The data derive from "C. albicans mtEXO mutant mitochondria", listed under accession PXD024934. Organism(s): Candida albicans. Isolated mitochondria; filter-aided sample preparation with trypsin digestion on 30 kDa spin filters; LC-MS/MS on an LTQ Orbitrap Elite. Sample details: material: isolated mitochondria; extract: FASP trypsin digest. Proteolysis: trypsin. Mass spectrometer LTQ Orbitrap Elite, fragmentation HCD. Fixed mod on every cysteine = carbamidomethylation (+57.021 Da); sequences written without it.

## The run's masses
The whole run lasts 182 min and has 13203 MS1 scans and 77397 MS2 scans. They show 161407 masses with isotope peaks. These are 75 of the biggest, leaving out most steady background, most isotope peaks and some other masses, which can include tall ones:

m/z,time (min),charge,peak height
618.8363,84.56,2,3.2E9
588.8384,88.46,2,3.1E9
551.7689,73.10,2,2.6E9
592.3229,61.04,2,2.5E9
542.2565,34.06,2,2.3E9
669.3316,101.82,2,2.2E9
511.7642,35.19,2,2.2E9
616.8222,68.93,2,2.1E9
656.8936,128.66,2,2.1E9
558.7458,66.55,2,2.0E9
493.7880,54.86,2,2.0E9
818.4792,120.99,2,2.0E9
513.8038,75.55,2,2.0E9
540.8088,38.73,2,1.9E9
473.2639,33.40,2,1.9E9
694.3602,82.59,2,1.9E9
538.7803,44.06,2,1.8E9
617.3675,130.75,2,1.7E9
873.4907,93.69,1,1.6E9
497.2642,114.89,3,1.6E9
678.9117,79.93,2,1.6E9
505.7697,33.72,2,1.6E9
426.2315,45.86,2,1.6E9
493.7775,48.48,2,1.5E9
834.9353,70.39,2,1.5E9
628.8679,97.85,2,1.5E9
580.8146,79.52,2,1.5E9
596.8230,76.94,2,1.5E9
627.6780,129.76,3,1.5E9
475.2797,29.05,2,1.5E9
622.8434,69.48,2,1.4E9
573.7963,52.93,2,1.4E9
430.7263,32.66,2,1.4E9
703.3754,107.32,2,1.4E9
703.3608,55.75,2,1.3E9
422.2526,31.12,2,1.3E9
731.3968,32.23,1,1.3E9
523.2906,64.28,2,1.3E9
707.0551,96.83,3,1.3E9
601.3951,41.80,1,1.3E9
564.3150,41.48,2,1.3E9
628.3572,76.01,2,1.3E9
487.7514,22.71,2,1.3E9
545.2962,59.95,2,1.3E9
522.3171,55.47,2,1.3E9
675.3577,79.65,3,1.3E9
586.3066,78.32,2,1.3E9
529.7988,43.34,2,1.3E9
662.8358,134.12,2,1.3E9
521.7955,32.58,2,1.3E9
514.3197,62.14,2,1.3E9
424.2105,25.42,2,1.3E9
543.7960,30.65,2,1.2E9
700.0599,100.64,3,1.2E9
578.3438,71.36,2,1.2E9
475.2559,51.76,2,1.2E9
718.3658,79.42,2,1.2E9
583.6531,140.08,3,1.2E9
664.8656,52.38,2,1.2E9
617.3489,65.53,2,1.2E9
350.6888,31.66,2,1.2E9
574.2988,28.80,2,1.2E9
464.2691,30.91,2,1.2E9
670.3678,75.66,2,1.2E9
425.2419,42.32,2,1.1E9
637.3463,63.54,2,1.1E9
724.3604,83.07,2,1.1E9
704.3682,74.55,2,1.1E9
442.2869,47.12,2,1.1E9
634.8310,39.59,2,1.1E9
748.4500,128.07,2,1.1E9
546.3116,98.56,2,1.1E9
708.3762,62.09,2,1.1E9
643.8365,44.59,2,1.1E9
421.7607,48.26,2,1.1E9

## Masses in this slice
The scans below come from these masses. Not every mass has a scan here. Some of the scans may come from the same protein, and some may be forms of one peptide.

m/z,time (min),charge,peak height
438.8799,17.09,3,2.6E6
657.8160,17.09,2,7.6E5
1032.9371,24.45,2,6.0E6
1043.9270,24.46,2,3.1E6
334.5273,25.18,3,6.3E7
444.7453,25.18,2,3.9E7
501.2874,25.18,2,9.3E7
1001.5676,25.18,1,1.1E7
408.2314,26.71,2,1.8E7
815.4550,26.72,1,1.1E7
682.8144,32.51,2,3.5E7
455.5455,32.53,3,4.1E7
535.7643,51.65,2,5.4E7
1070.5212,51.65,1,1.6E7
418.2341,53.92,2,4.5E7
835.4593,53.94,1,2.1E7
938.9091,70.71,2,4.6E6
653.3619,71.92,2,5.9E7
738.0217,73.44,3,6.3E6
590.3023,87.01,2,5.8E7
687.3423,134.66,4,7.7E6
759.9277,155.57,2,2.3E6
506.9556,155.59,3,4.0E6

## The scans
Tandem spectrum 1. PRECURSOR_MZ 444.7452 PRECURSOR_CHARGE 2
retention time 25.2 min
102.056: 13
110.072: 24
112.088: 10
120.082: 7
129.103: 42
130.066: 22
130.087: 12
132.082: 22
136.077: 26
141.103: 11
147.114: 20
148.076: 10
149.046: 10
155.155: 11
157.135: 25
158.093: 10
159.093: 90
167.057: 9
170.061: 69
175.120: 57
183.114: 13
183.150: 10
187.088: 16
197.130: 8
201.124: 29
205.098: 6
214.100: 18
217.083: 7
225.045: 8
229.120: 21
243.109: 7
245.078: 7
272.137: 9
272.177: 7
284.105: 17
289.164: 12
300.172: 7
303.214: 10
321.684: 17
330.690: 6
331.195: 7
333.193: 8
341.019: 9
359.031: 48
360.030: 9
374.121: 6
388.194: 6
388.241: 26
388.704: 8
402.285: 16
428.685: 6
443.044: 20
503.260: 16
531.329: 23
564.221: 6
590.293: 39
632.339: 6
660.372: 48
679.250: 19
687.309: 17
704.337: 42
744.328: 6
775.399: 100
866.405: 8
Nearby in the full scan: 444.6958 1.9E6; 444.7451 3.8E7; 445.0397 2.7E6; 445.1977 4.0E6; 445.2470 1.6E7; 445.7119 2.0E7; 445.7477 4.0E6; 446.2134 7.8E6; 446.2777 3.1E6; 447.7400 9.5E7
What each peak is:
102.056 → immonium E
112.088 → immonium R-NH3
158.093 → y1-NH3
175.120 → y1
201.124 → a2
229.120 → b2
303.214 → y2
321.684 → y5-H2O++
330.690 → y5++
374.121 → int DEE
402.285 → y3
531.329 → y4
660.372 → y5
775.399 → y6
Interpretation: IDEEVKR
Chance of being right: 0.99
Source protein: AAA family ATPase (AFG3, Q5AJC2)

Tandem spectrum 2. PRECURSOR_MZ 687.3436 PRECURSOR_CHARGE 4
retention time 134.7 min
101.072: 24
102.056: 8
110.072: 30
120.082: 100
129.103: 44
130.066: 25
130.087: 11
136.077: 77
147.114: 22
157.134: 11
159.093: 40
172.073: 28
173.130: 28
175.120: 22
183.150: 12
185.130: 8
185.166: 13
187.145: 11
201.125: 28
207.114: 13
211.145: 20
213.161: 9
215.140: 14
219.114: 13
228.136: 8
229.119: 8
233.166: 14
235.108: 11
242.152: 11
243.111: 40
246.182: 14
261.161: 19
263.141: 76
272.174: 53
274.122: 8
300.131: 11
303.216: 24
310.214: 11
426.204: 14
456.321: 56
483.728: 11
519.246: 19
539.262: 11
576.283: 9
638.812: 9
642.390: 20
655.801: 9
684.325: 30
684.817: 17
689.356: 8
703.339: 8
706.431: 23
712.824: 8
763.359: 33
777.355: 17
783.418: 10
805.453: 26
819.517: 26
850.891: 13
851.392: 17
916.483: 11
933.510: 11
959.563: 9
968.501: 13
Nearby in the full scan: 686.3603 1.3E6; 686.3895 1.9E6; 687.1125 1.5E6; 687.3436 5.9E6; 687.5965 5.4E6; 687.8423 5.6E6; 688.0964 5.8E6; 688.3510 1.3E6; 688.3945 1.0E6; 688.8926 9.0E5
What each peak is:
101.072 → immonium Q
102.056 → immonium E
110.072 → immonium H
120.082 → immonium F
129.103 → y1-H2O
130.087 → y1-NH3
136.077 → immonium Y
147.114 → y1
157.134 → int AI-CO
159.093 → immonium W
173.130 → a2
183.150 → int PL-CO
185.130 → int AI
185.166 → int LV-CO
201.125 → b2
207.114 → int AY-CO
211.145 → int PL
213.161 → int LV
233.166 → int FL-CO
235.108 → int AY
242.152 → int LQ
246.182 → y2
261.161 → int FL
274.122 → int IC
310.214 → int PLV
456.321 → y4
483.728 → b9++
519.246 → b10++
642.390 → y6
655.801 → b12++
777.355 → b14++
805.453 → y7
850.891 → b15++
851.392 → b15++ M+1
916.483 → y8-NH3
933.510 → y8
Interpretation: TVAYHEAGHAICGWFLQYADPLVK
Chance of being right: 0.99
Source protein: AAA family ATPase (AFG3, Q5AJC2)

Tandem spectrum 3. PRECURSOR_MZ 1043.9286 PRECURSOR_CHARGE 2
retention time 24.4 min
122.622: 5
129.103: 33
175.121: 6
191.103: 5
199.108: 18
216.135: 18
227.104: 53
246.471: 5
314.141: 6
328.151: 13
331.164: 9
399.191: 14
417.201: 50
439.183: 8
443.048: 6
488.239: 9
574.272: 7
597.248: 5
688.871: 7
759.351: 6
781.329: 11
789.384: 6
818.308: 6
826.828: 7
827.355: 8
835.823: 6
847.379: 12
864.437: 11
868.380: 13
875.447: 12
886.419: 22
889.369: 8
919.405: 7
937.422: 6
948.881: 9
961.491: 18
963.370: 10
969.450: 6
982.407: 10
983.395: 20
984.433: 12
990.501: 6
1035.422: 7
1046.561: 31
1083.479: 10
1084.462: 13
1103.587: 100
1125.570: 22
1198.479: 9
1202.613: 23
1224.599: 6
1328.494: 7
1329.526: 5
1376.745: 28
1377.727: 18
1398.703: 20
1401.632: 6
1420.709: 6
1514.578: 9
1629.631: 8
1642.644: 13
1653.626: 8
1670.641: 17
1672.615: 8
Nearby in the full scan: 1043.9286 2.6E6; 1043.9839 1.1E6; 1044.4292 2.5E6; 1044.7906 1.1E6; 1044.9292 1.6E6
What each peak is:
191.103 → y2
199.108 → b2-NH3
216.135 → b2
328.151 → int PET
331.164 → b3
399.191 → y4-H2O
417.201 → y4
488.239 → y5
759.351 → y8
826.828 → b17-H2O++
835.823 → b17++
889.369 → b8
948.881 → b19++
1035.422 → p-NH3++
1198.479 → y13
1328.494 → b13
1514.578 → y16
1653.626 → b17-NH3
1670.641 → b17
Interpretation: SKDQNSNDDGASSPSSAPETA with a sodium ion in place of a proton (+21.982 Da) (unlocalised)
Chance of being right: 0.40
Source protein: AAA family ATPase (AFG3, Q5AJC2), if the peptide is right

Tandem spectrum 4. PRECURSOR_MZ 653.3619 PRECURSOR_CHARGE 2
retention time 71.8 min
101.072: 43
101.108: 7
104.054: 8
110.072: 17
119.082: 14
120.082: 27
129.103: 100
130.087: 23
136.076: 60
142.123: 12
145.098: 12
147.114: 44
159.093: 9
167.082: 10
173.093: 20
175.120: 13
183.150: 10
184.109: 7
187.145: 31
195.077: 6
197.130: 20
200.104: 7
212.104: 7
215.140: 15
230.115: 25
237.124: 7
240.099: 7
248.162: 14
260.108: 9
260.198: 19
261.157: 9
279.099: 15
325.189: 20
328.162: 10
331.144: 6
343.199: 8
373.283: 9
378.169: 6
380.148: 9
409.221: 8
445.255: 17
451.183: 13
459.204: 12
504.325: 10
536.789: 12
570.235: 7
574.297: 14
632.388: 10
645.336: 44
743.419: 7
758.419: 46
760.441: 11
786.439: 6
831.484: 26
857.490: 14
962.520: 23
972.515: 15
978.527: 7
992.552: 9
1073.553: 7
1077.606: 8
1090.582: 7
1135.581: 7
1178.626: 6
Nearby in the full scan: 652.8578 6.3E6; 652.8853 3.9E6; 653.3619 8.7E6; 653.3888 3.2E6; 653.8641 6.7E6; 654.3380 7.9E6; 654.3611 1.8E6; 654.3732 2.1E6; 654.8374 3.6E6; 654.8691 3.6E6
What each peak is:
101.072 → immonium Q
101.108 → immonium K
104.054 → immonium M
129.103 → y1-H2O
130.087 → y1-NH3
147.114 → y1
187.145 → a2
197.130 → b2-H2O
215.140 → b2
260.198 → y2
325.189 → b3-H2O
328.162 → int AQQ
331.144 → int QMA
343.199 → b3
373.283 → y3
459.204 → int QMAQ
504.325 → y4
632.388 → y5
743.419 → y6-NH3
760.441 → y6
831.484 → y7
962.520 → y8
1073.553 → y9-NH3
1090.582 → y9
Interpretation: ITQMAQQMILK via the M+1 peak
Chance of being right: 0.99
Source protein: AAA family ATPase (AFG3, Q5AJC2)

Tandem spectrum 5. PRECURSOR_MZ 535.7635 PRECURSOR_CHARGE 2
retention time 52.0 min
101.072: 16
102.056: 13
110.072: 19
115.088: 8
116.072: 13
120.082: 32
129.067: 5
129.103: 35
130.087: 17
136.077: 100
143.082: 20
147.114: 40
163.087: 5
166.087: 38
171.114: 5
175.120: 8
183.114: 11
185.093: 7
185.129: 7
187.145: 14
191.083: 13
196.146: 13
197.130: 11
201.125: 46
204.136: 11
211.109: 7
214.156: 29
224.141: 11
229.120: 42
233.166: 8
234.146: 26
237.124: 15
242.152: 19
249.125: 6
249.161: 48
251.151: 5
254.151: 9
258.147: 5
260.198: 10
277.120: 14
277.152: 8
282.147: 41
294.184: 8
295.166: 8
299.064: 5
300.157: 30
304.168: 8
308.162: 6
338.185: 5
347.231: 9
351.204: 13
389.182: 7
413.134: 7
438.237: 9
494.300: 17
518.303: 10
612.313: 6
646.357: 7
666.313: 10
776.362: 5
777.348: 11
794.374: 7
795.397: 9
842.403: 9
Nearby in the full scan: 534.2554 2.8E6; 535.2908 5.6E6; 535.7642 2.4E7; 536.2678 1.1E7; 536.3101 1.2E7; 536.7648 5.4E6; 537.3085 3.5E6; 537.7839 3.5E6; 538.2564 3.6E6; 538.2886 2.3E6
What each peak is:
101.072 → immonium Q
102.056 → immonium E
120.082 → immonium F
129.103 → y1-H2O
130.087 → y1-NH3
136.077 → immonium Y
147.114 → y1
249.161 → a2
294.184 → y2
666.313 → y6
776.362 → y7-H2O
777.348 → b7
794.374 → y7
Interpretation: YLQGEDAFK
Chance of being right: 0.99
Source protein: AAA family ATPase (AFG3, Q5AJC2)

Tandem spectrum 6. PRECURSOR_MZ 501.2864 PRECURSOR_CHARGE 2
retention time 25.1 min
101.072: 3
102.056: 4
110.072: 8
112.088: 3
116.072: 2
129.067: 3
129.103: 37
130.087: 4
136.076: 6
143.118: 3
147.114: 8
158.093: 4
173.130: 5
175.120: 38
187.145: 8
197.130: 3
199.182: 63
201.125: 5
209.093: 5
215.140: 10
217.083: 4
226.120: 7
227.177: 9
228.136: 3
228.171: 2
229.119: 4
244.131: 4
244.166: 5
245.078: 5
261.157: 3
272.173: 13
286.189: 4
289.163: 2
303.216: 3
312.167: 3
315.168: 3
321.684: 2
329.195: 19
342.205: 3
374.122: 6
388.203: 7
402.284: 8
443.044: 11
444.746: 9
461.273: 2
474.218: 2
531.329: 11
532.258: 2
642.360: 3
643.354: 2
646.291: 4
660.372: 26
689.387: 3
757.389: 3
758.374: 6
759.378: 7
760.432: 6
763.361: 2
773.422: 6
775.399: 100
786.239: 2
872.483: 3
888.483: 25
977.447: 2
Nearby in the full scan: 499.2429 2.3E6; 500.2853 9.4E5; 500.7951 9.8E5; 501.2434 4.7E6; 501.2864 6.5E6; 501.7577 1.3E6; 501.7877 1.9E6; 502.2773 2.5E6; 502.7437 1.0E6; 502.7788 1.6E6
Against scan 1, the neutral mass is about 113.08 Da heavier. The two peak together, so the shorter may have broken off the longer in the ion source. Shared peaks include scan 1's y1, y2, y3, y4, y5 and y6. Shifted by that mass: scan 1's b2 to 342.205 (b3 here).
What each peak is:
102.056 → immonium E
112.088 → immonium R-NH3
158.093 → y1-NH3
175.120 → y1
199.182 → a2
201.125 → int ID-CO
217.083 → int DE-CO
227.177 → b2
228.171 → int VK
229.119 → int ID
245.078 → int DE
286.189 → y2-NH3
303.216 → y2
321.684 → y5-H2O++
342.205 → b3
374.122 → int DEE
388.203 → y6++
402.284 → y3
444.746 → y7++
531.329 → y4
642.360 → y5-H2O
660.372 → y5
757.389 → y6-H2O
758.374 → y6-NH3
775.399 → y6
888.483 → y7
Interpretation: IIDEEVKR
Chance of being right: 0.99
Source protein: AAA family ATPase (AFG3, Q5AJC2)

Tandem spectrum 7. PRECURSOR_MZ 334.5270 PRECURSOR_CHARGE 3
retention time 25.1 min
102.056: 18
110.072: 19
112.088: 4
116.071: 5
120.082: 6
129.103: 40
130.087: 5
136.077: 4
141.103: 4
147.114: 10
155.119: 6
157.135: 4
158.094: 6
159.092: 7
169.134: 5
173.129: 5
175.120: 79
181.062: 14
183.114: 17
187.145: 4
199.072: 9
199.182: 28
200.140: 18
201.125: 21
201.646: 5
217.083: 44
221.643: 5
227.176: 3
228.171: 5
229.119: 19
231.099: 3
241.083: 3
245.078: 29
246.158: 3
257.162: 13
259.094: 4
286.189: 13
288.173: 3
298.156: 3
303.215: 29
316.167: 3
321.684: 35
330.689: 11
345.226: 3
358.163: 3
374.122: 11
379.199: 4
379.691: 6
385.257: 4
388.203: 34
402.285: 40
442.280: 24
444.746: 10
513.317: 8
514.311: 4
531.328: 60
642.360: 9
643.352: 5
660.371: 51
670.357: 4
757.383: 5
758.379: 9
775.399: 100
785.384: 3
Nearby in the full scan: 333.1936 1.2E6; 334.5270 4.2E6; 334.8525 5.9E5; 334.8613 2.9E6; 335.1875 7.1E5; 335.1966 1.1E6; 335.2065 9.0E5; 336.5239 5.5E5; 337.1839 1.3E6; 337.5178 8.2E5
The same neutral mass as scan 6, in a different charge state and at about the same time. Shared peaks include that scan's y1, y2, y3, y4, y5, y6, y6++ and y7++.
What each peak is:
102.056 → immonium E
112.088 → immonium R-NH3
158.094 → y1-NH3
175.120 → y1
199.182 → a2
201.125 → int ID-CO
201.646 → y3++
217.083 → int DE-CO
227.176 → b2
228.171 → int VK
229.119 → int ID
231.099 → int EE-CO
241.083 → int EE-H2O
245.078 → int DE
257.162 → y4-H2O++
259.094 → int EE
286.189 → y2-NH3
303.215 → y2
321.684 → y5-H2O++
330.689 → y5++
358.163 → int IDE
374.122 → int DEE
379.199 → y6-H2O++
379.691 → y6-NH3++
385.257 → y3-NH3
388.203 → y6++
402.285 → y3
444.746 → y7++
513.317 → y4-H2O
531.328 → y4
642.360 → y5-H2O
660.371 → y5
757.383 → y6-H2O
758.379 → y6-NH3
775.399 → y6
Interpretation: IIDEEVKR
Chance of being right: 0.99
Source protein: AAA family ATPase (AFG3, Q5AJC2)

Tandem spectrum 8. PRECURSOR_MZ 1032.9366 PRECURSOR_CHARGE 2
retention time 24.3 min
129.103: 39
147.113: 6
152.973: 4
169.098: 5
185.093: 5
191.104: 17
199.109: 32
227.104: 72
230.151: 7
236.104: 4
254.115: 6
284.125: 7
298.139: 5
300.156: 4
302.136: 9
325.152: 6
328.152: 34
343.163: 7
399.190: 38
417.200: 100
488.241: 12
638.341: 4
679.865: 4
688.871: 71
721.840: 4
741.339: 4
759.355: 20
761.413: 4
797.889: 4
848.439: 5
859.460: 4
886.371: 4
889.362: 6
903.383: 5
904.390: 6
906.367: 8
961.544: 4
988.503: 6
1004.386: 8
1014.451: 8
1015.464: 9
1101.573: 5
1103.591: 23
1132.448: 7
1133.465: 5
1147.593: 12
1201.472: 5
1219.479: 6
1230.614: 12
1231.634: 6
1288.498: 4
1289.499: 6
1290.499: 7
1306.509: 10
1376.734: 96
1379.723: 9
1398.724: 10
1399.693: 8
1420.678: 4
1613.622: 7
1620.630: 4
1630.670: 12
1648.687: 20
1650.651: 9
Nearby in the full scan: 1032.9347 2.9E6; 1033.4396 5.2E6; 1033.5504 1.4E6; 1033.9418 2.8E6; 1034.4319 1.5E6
What each peak is:
191.104 → y2
199.109 → b2-NH3
298.139 → int APE
302.136 → y3-H2O
328.152 → int PET
343.163 → int ASSP
399.190 → y4-H2O
417.200 → y4
488.241 → y5
741.339 → y8-H2O
759.355 → y8
889.362 → b8
1004.386 → b9
1132.448 → b11
1201.472 → b12-H2O
1219.479 → b12
1288.498 → b13-H2O
1289.499 → b13-NH3
1290.499 → b13-NH3 M+1
1306.509 → b13
1630.670 → b17-H2O
1648.687 → b17
Interpretation: SKDQNSNDDGASSPSSAPETA
Chance of being right: 0.90
Source protein: AAA family ATPase (AFG3, Q5AJC2)

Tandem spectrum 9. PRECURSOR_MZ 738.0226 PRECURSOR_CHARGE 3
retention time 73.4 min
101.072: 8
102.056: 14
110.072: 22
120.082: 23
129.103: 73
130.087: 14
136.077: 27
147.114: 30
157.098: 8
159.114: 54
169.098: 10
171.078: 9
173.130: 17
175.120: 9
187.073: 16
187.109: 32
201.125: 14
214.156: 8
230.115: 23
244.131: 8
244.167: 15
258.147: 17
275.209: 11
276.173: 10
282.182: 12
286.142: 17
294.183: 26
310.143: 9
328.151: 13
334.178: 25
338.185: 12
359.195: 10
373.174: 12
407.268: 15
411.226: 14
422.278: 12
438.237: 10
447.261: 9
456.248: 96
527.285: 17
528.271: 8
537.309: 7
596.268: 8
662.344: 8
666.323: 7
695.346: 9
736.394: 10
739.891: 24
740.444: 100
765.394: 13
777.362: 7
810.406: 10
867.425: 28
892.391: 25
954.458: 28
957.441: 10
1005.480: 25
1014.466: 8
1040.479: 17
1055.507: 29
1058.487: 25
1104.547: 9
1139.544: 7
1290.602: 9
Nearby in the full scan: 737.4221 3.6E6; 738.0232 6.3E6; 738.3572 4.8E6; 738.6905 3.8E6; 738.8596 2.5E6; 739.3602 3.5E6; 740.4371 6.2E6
What each peak is:
102.056 → immonium E
110.072 → immonium H
120.082 → immonium F
129.103 → y1-H2O
130.087 → y1-NH3
147.114 → y1
159.114 → a2
169.098 → b2-H2O
187.109 → b2
275.209 → y2
422.278 → y3
537.309 → y4
695.346 → b6
810.406 → y7
867.425 → y8
954.458 → y9
957.441 → b8
1040.479 → b9-H2O
1055.507 → y10
1058.487 → b9
1139.544 → b10-H2O
Interpretation: VSEELHFDTVTSGASDDFKK
Chance of being right: 0.99
Source protein: AAA family ATPase (AFG3, Q5AJC2)

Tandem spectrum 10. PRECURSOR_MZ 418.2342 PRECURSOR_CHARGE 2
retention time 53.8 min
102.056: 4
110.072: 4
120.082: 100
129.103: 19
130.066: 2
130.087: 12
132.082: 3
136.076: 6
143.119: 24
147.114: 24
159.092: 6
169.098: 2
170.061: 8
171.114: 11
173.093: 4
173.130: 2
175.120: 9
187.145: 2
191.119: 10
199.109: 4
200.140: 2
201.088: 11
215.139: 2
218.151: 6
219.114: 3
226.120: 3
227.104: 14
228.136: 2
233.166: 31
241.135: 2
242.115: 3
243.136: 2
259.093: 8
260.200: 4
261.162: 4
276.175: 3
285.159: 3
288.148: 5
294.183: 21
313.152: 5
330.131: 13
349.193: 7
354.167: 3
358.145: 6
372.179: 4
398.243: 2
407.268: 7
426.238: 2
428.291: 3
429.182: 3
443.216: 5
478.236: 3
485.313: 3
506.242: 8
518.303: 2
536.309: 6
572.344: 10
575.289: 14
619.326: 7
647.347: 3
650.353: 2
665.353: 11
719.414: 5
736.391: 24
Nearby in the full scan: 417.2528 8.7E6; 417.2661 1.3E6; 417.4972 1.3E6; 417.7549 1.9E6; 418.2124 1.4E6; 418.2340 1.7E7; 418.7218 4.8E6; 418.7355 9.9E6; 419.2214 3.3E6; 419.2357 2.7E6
What each peak is:
102.056 → immonium E
120.082 → immonium F
129.103 → y1-H2O
130.087 → y1-NH3
143.119 → a2
147.114 → y1
171.114 → b2
173.093 → int AE-CO
201.088 → int AE
215.139 → int EL-CO
243.136 → int EL
259.093 → int EE
294.183 → y2
330.131 → int AEE
354.167 → int EEL-H2O
372.179 → int EEL
407.268 → y3
443.216 → int AEEL
518.303 → y4-H2O
536.309 → y4
647.347 → y5-H2O
665.353 → y5
736.391 → y6
Interpretation: VAEELFK
Chance of being right: 0.99
Source protein: AAA family ATPase (AFG3, Q5AJC2)
Probable second peptide in the scan: IFSGPALK (2+), giving y2 260.200, b2 261.162, y4 428.291, y5 485.313, y6 572.344, y7 719.414

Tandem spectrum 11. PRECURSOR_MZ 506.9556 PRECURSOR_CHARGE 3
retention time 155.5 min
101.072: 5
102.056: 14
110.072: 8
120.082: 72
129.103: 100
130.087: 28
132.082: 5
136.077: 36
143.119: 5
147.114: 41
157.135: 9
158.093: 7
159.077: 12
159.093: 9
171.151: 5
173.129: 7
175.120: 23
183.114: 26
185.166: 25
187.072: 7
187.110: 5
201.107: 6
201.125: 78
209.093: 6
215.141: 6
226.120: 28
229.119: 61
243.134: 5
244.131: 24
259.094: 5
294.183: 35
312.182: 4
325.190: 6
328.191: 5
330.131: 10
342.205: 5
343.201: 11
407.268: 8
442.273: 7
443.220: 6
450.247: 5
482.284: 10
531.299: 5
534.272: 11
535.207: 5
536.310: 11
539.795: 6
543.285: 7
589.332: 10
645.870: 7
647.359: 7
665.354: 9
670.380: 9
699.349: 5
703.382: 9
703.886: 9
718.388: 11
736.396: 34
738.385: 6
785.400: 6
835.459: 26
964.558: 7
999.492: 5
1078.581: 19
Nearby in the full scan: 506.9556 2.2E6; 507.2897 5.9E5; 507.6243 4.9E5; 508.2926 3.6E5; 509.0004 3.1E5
Compared with scan 10, the neutral mass is about 683.39 Da heavier. Recurring here: that scan's y1, y2, y3, y4, y5 and y6.
What each peak is:
102.056 → immonium E
120.082 → immonium F
129.103 → y1-H2O
130.087 → y1-NH3
147.114 → y1
201.125 → a2
215.141 → int EL-CO
229.119 → b2
243.134 → int EL
244.131 → int DK
259.094 → int EE
294.183 → y2
328.191 → int DLV
330.131 → int AEE
342.205 → b3
343.201 → int VDK
407.268 → y3
482.284 → y8++
536.310 → y4
539.795 → y9++
589.332 → y10++
645.870 → y11++
665.354 → y5
703.382 → y12++
703.886 → y12++ M+1
718.388 → y6-H2O
736.396 → y6
835.459 → y7
1078.581 → y9
Interpretation: LDLVDKVAEELFK
Chance of being right: 0.99
Source protein: AAA family ATPase (AFG3, Q5AJC2)

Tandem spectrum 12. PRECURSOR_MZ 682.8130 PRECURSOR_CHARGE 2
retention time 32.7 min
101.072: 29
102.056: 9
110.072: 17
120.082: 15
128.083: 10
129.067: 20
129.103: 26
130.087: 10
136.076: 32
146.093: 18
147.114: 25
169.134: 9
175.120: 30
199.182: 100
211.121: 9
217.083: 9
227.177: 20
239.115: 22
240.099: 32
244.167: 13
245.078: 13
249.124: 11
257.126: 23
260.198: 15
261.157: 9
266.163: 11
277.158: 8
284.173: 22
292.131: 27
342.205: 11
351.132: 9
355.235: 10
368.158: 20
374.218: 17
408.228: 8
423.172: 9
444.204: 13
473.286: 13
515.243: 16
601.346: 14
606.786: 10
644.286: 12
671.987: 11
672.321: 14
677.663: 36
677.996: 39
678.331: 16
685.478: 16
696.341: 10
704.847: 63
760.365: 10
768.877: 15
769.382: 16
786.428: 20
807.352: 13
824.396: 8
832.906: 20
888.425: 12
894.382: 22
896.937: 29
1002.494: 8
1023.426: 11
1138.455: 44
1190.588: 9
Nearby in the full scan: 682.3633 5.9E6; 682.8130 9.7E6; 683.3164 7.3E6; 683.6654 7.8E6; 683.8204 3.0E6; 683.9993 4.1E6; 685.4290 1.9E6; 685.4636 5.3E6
What each peak is:
102.056 → immonium E
110.072 → immonium H
129.103 → y1-H2O
130.087 → y1-NH3
136.076 → immonium Y
147.114 → y1
199.182 → a2
227.177 → b2
266.163 → y2-H2O
284.173 → y2
342.205 → b3
444.204 → y3
515.243 → y4
644.286 → y5
807.352 → y6
894.382 → y7
1023.426 → y8
1138.455 → y9
Interpretation: LIDESYEACHK
Chance of being right: 0.99
Source protein: AAA family ATPase (AFG3, Q5AJC2)

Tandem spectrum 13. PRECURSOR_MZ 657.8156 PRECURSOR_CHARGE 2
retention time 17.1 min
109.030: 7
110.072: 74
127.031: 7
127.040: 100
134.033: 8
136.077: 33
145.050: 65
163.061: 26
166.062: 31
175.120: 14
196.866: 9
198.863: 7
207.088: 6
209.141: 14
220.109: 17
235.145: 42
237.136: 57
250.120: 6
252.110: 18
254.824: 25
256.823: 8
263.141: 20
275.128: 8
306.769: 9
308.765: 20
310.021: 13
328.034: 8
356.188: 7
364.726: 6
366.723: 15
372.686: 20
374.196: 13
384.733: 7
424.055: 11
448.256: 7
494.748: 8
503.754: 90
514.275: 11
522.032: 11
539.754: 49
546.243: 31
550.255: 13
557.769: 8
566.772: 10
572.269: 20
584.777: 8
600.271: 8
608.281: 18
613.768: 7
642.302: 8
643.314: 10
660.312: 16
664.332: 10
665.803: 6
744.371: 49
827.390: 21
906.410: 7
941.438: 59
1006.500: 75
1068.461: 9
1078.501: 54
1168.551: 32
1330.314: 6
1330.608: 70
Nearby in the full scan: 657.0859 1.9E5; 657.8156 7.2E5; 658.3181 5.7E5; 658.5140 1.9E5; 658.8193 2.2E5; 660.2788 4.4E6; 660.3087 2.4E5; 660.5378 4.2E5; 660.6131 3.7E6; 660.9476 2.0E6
What each peak is:
110.072 → immonium H
136.077 → immonium Y
175.120 → y1
209.141 → a2
237.136 → b2
356.188 → b3-H2O
374.196 → b3
448.256 → y4
539.754 → y9++
608.281 → y10++
664.332 → y6
827.390 → y7
941.438 → y8
1078.501 → y9
Interpretation: VHHNYSETTAR
Chance of being right: 0.99
Source protein: AAA family ATPase (AFG3, Q5AJC2)

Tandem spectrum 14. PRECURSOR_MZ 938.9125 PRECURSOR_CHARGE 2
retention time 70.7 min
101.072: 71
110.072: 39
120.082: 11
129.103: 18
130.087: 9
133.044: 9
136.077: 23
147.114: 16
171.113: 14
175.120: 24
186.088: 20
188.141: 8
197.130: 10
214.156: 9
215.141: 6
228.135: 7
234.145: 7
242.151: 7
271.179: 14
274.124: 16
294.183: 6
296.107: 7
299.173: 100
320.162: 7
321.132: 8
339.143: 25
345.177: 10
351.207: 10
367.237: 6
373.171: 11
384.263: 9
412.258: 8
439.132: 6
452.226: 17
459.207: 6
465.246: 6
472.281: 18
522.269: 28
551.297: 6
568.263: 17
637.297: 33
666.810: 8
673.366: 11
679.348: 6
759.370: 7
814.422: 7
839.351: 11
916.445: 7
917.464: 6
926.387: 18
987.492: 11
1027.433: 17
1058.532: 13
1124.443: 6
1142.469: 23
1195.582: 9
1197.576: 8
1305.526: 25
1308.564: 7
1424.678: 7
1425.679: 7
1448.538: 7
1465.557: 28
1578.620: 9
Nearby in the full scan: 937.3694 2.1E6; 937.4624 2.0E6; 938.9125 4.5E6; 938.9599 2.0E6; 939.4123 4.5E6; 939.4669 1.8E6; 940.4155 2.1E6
What each peak is:
101.072 → immonium Q
120.082 → immonium F
129.103 → y1-H2O
130.087 → y1-NH3
133.044 → immonium C(cam)
136.077 → immonium Y
147.114 → y1
171.113 → b2
186.088 → int GQ
214.156 → int QI-CO
242.151 → int QI
271.179 → a3
274.124 → int IC
294.183 → y2
299.173 → b3
351.207 → y3
384.263 → a4
412.258 → b4
439.132 → int CYD
459.207 → int GQIC
465.246 → y4
522.269 → y5
637.297 → y6
839.351 → y8
926.387 → y9
1027.433 → y10
1124.443 → y11-H2O
1142.469 → y11
1305.526 → y12
1448.538 → y13-NH3
1465.557 → y13
Interpretation: LGQICYDTSSDN[+0.9840]GNGFK
Chance of being right: 0.99
Source protein: AAA family ATPase (AFG3, Q5AJC2)

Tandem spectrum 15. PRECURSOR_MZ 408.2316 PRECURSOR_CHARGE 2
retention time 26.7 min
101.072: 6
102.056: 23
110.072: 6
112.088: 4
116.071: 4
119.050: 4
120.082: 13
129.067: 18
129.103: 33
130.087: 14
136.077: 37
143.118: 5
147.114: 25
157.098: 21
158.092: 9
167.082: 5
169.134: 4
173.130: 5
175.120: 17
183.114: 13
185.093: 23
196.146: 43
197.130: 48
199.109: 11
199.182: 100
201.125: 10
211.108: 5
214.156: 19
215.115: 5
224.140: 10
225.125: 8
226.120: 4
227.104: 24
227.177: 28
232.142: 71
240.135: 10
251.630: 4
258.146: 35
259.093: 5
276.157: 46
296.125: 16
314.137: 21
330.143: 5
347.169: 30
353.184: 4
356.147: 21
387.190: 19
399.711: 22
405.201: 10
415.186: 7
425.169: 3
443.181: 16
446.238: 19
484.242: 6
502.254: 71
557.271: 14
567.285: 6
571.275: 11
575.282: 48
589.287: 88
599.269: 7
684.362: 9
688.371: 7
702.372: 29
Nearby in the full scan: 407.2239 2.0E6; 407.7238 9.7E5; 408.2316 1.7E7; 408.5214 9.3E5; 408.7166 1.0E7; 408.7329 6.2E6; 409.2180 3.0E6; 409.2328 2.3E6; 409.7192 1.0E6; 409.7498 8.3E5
What each peak is:
102.056 → immonium E
129.103 → y1-H2O
130.087 → y1-NH3
147.114 → y1
157.098 → int SP-CO
167.082 → int SP-H2O
173.130 → int LS-CO
183.114 → int LS-H2O
185.093 → int SP
199.109 → int PE-CO
199.182 → a2
201.125 → int LS
227.104 → int PE
227.177 → b2
251.630 → y4++
258.146 → y2-H2O
259.093 → int EE
276.157 → y2
296.125 → int SPE-H2O
314.137 → int SPE
356.147 → int PEE
387.190 → y3-H2O
405.201 → y3
443.181 → int SPEE
484.242 → y4-H2O
502.254 → y4
571.275 → y5-H2O
589.287 → y5
684.362 → y6-H2O
702.372 → y6
Interpretation: ILSPEEK
Chance of being right: 0.99
Source protein: AAA family ATPase (AFG3, Q5AJC2)

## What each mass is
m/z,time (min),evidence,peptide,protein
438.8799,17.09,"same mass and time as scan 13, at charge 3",VHHNYSETTAR,AFG3
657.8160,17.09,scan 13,VHHNYSETTAR,AFG3
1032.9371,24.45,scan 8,SKDQNSNDDGASSPSSAPETA,AFG3
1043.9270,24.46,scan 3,"SKDQNSNDDGASSPSSAPETA, carrying a sodium ion in place of a proton (+21.982 Da) at an undetermined site (only a guess)","AFG3, if the peptide is right"
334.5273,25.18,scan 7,IIDEEVKR,AFG3
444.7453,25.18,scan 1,IDEEVKR,AFG3
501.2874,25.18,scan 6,IIDEEVKR,AFG3
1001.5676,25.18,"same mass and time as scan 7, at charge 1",IIDEEVKR,AFG3
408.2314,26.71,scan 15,ILSPEEK,AFG3
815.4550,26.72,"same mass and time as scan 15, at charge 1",ILSPEEK,AFG3
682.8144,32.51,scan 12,LIDESYEACHK,AFG3
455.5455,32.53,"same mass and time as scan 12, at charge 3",LIDESYEACHK,AFG3
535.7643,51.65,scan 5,YLQGEDAFK,AFG3
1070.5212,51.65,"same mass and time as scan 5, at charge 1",YLQGEDAFK,AFG3
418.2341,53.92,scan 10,VAEELFK,AFG3
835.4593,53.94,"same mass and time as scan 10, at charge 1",VAEELFK,AFG3
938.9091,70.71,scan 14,LGQICYDTSSDN[+0.9840]GNGFK,AFG3
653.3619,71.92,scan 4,ITQMAQQMILK via the M+1 peak,AFG3
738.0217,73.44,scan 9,VSEELHFDTVTSGASDDFKK,AFG3
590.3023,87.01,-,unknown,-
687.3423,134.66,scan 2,TVAYHEAGHAICGWFLQYADPLVK,AFG3
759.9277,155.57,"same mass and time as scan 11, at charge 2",LDLVDKVAEELFK,AFG3
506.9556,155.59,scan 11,LDLVDKVAEELFK,AFG3

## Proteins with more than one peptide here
- Scans 1, 2, 4, 5, 6, 7, 8, 9, 10, 11, 12, 13, 14 and 15: 13 peptides of AAA family ATPase (AFG3, Q5AJC2). These scans cover residues 561-567, 569-592, 633-663, 670-716, 722-734, 762-770 and 775-795 of its 795 residues. Scan 3 may belong here too.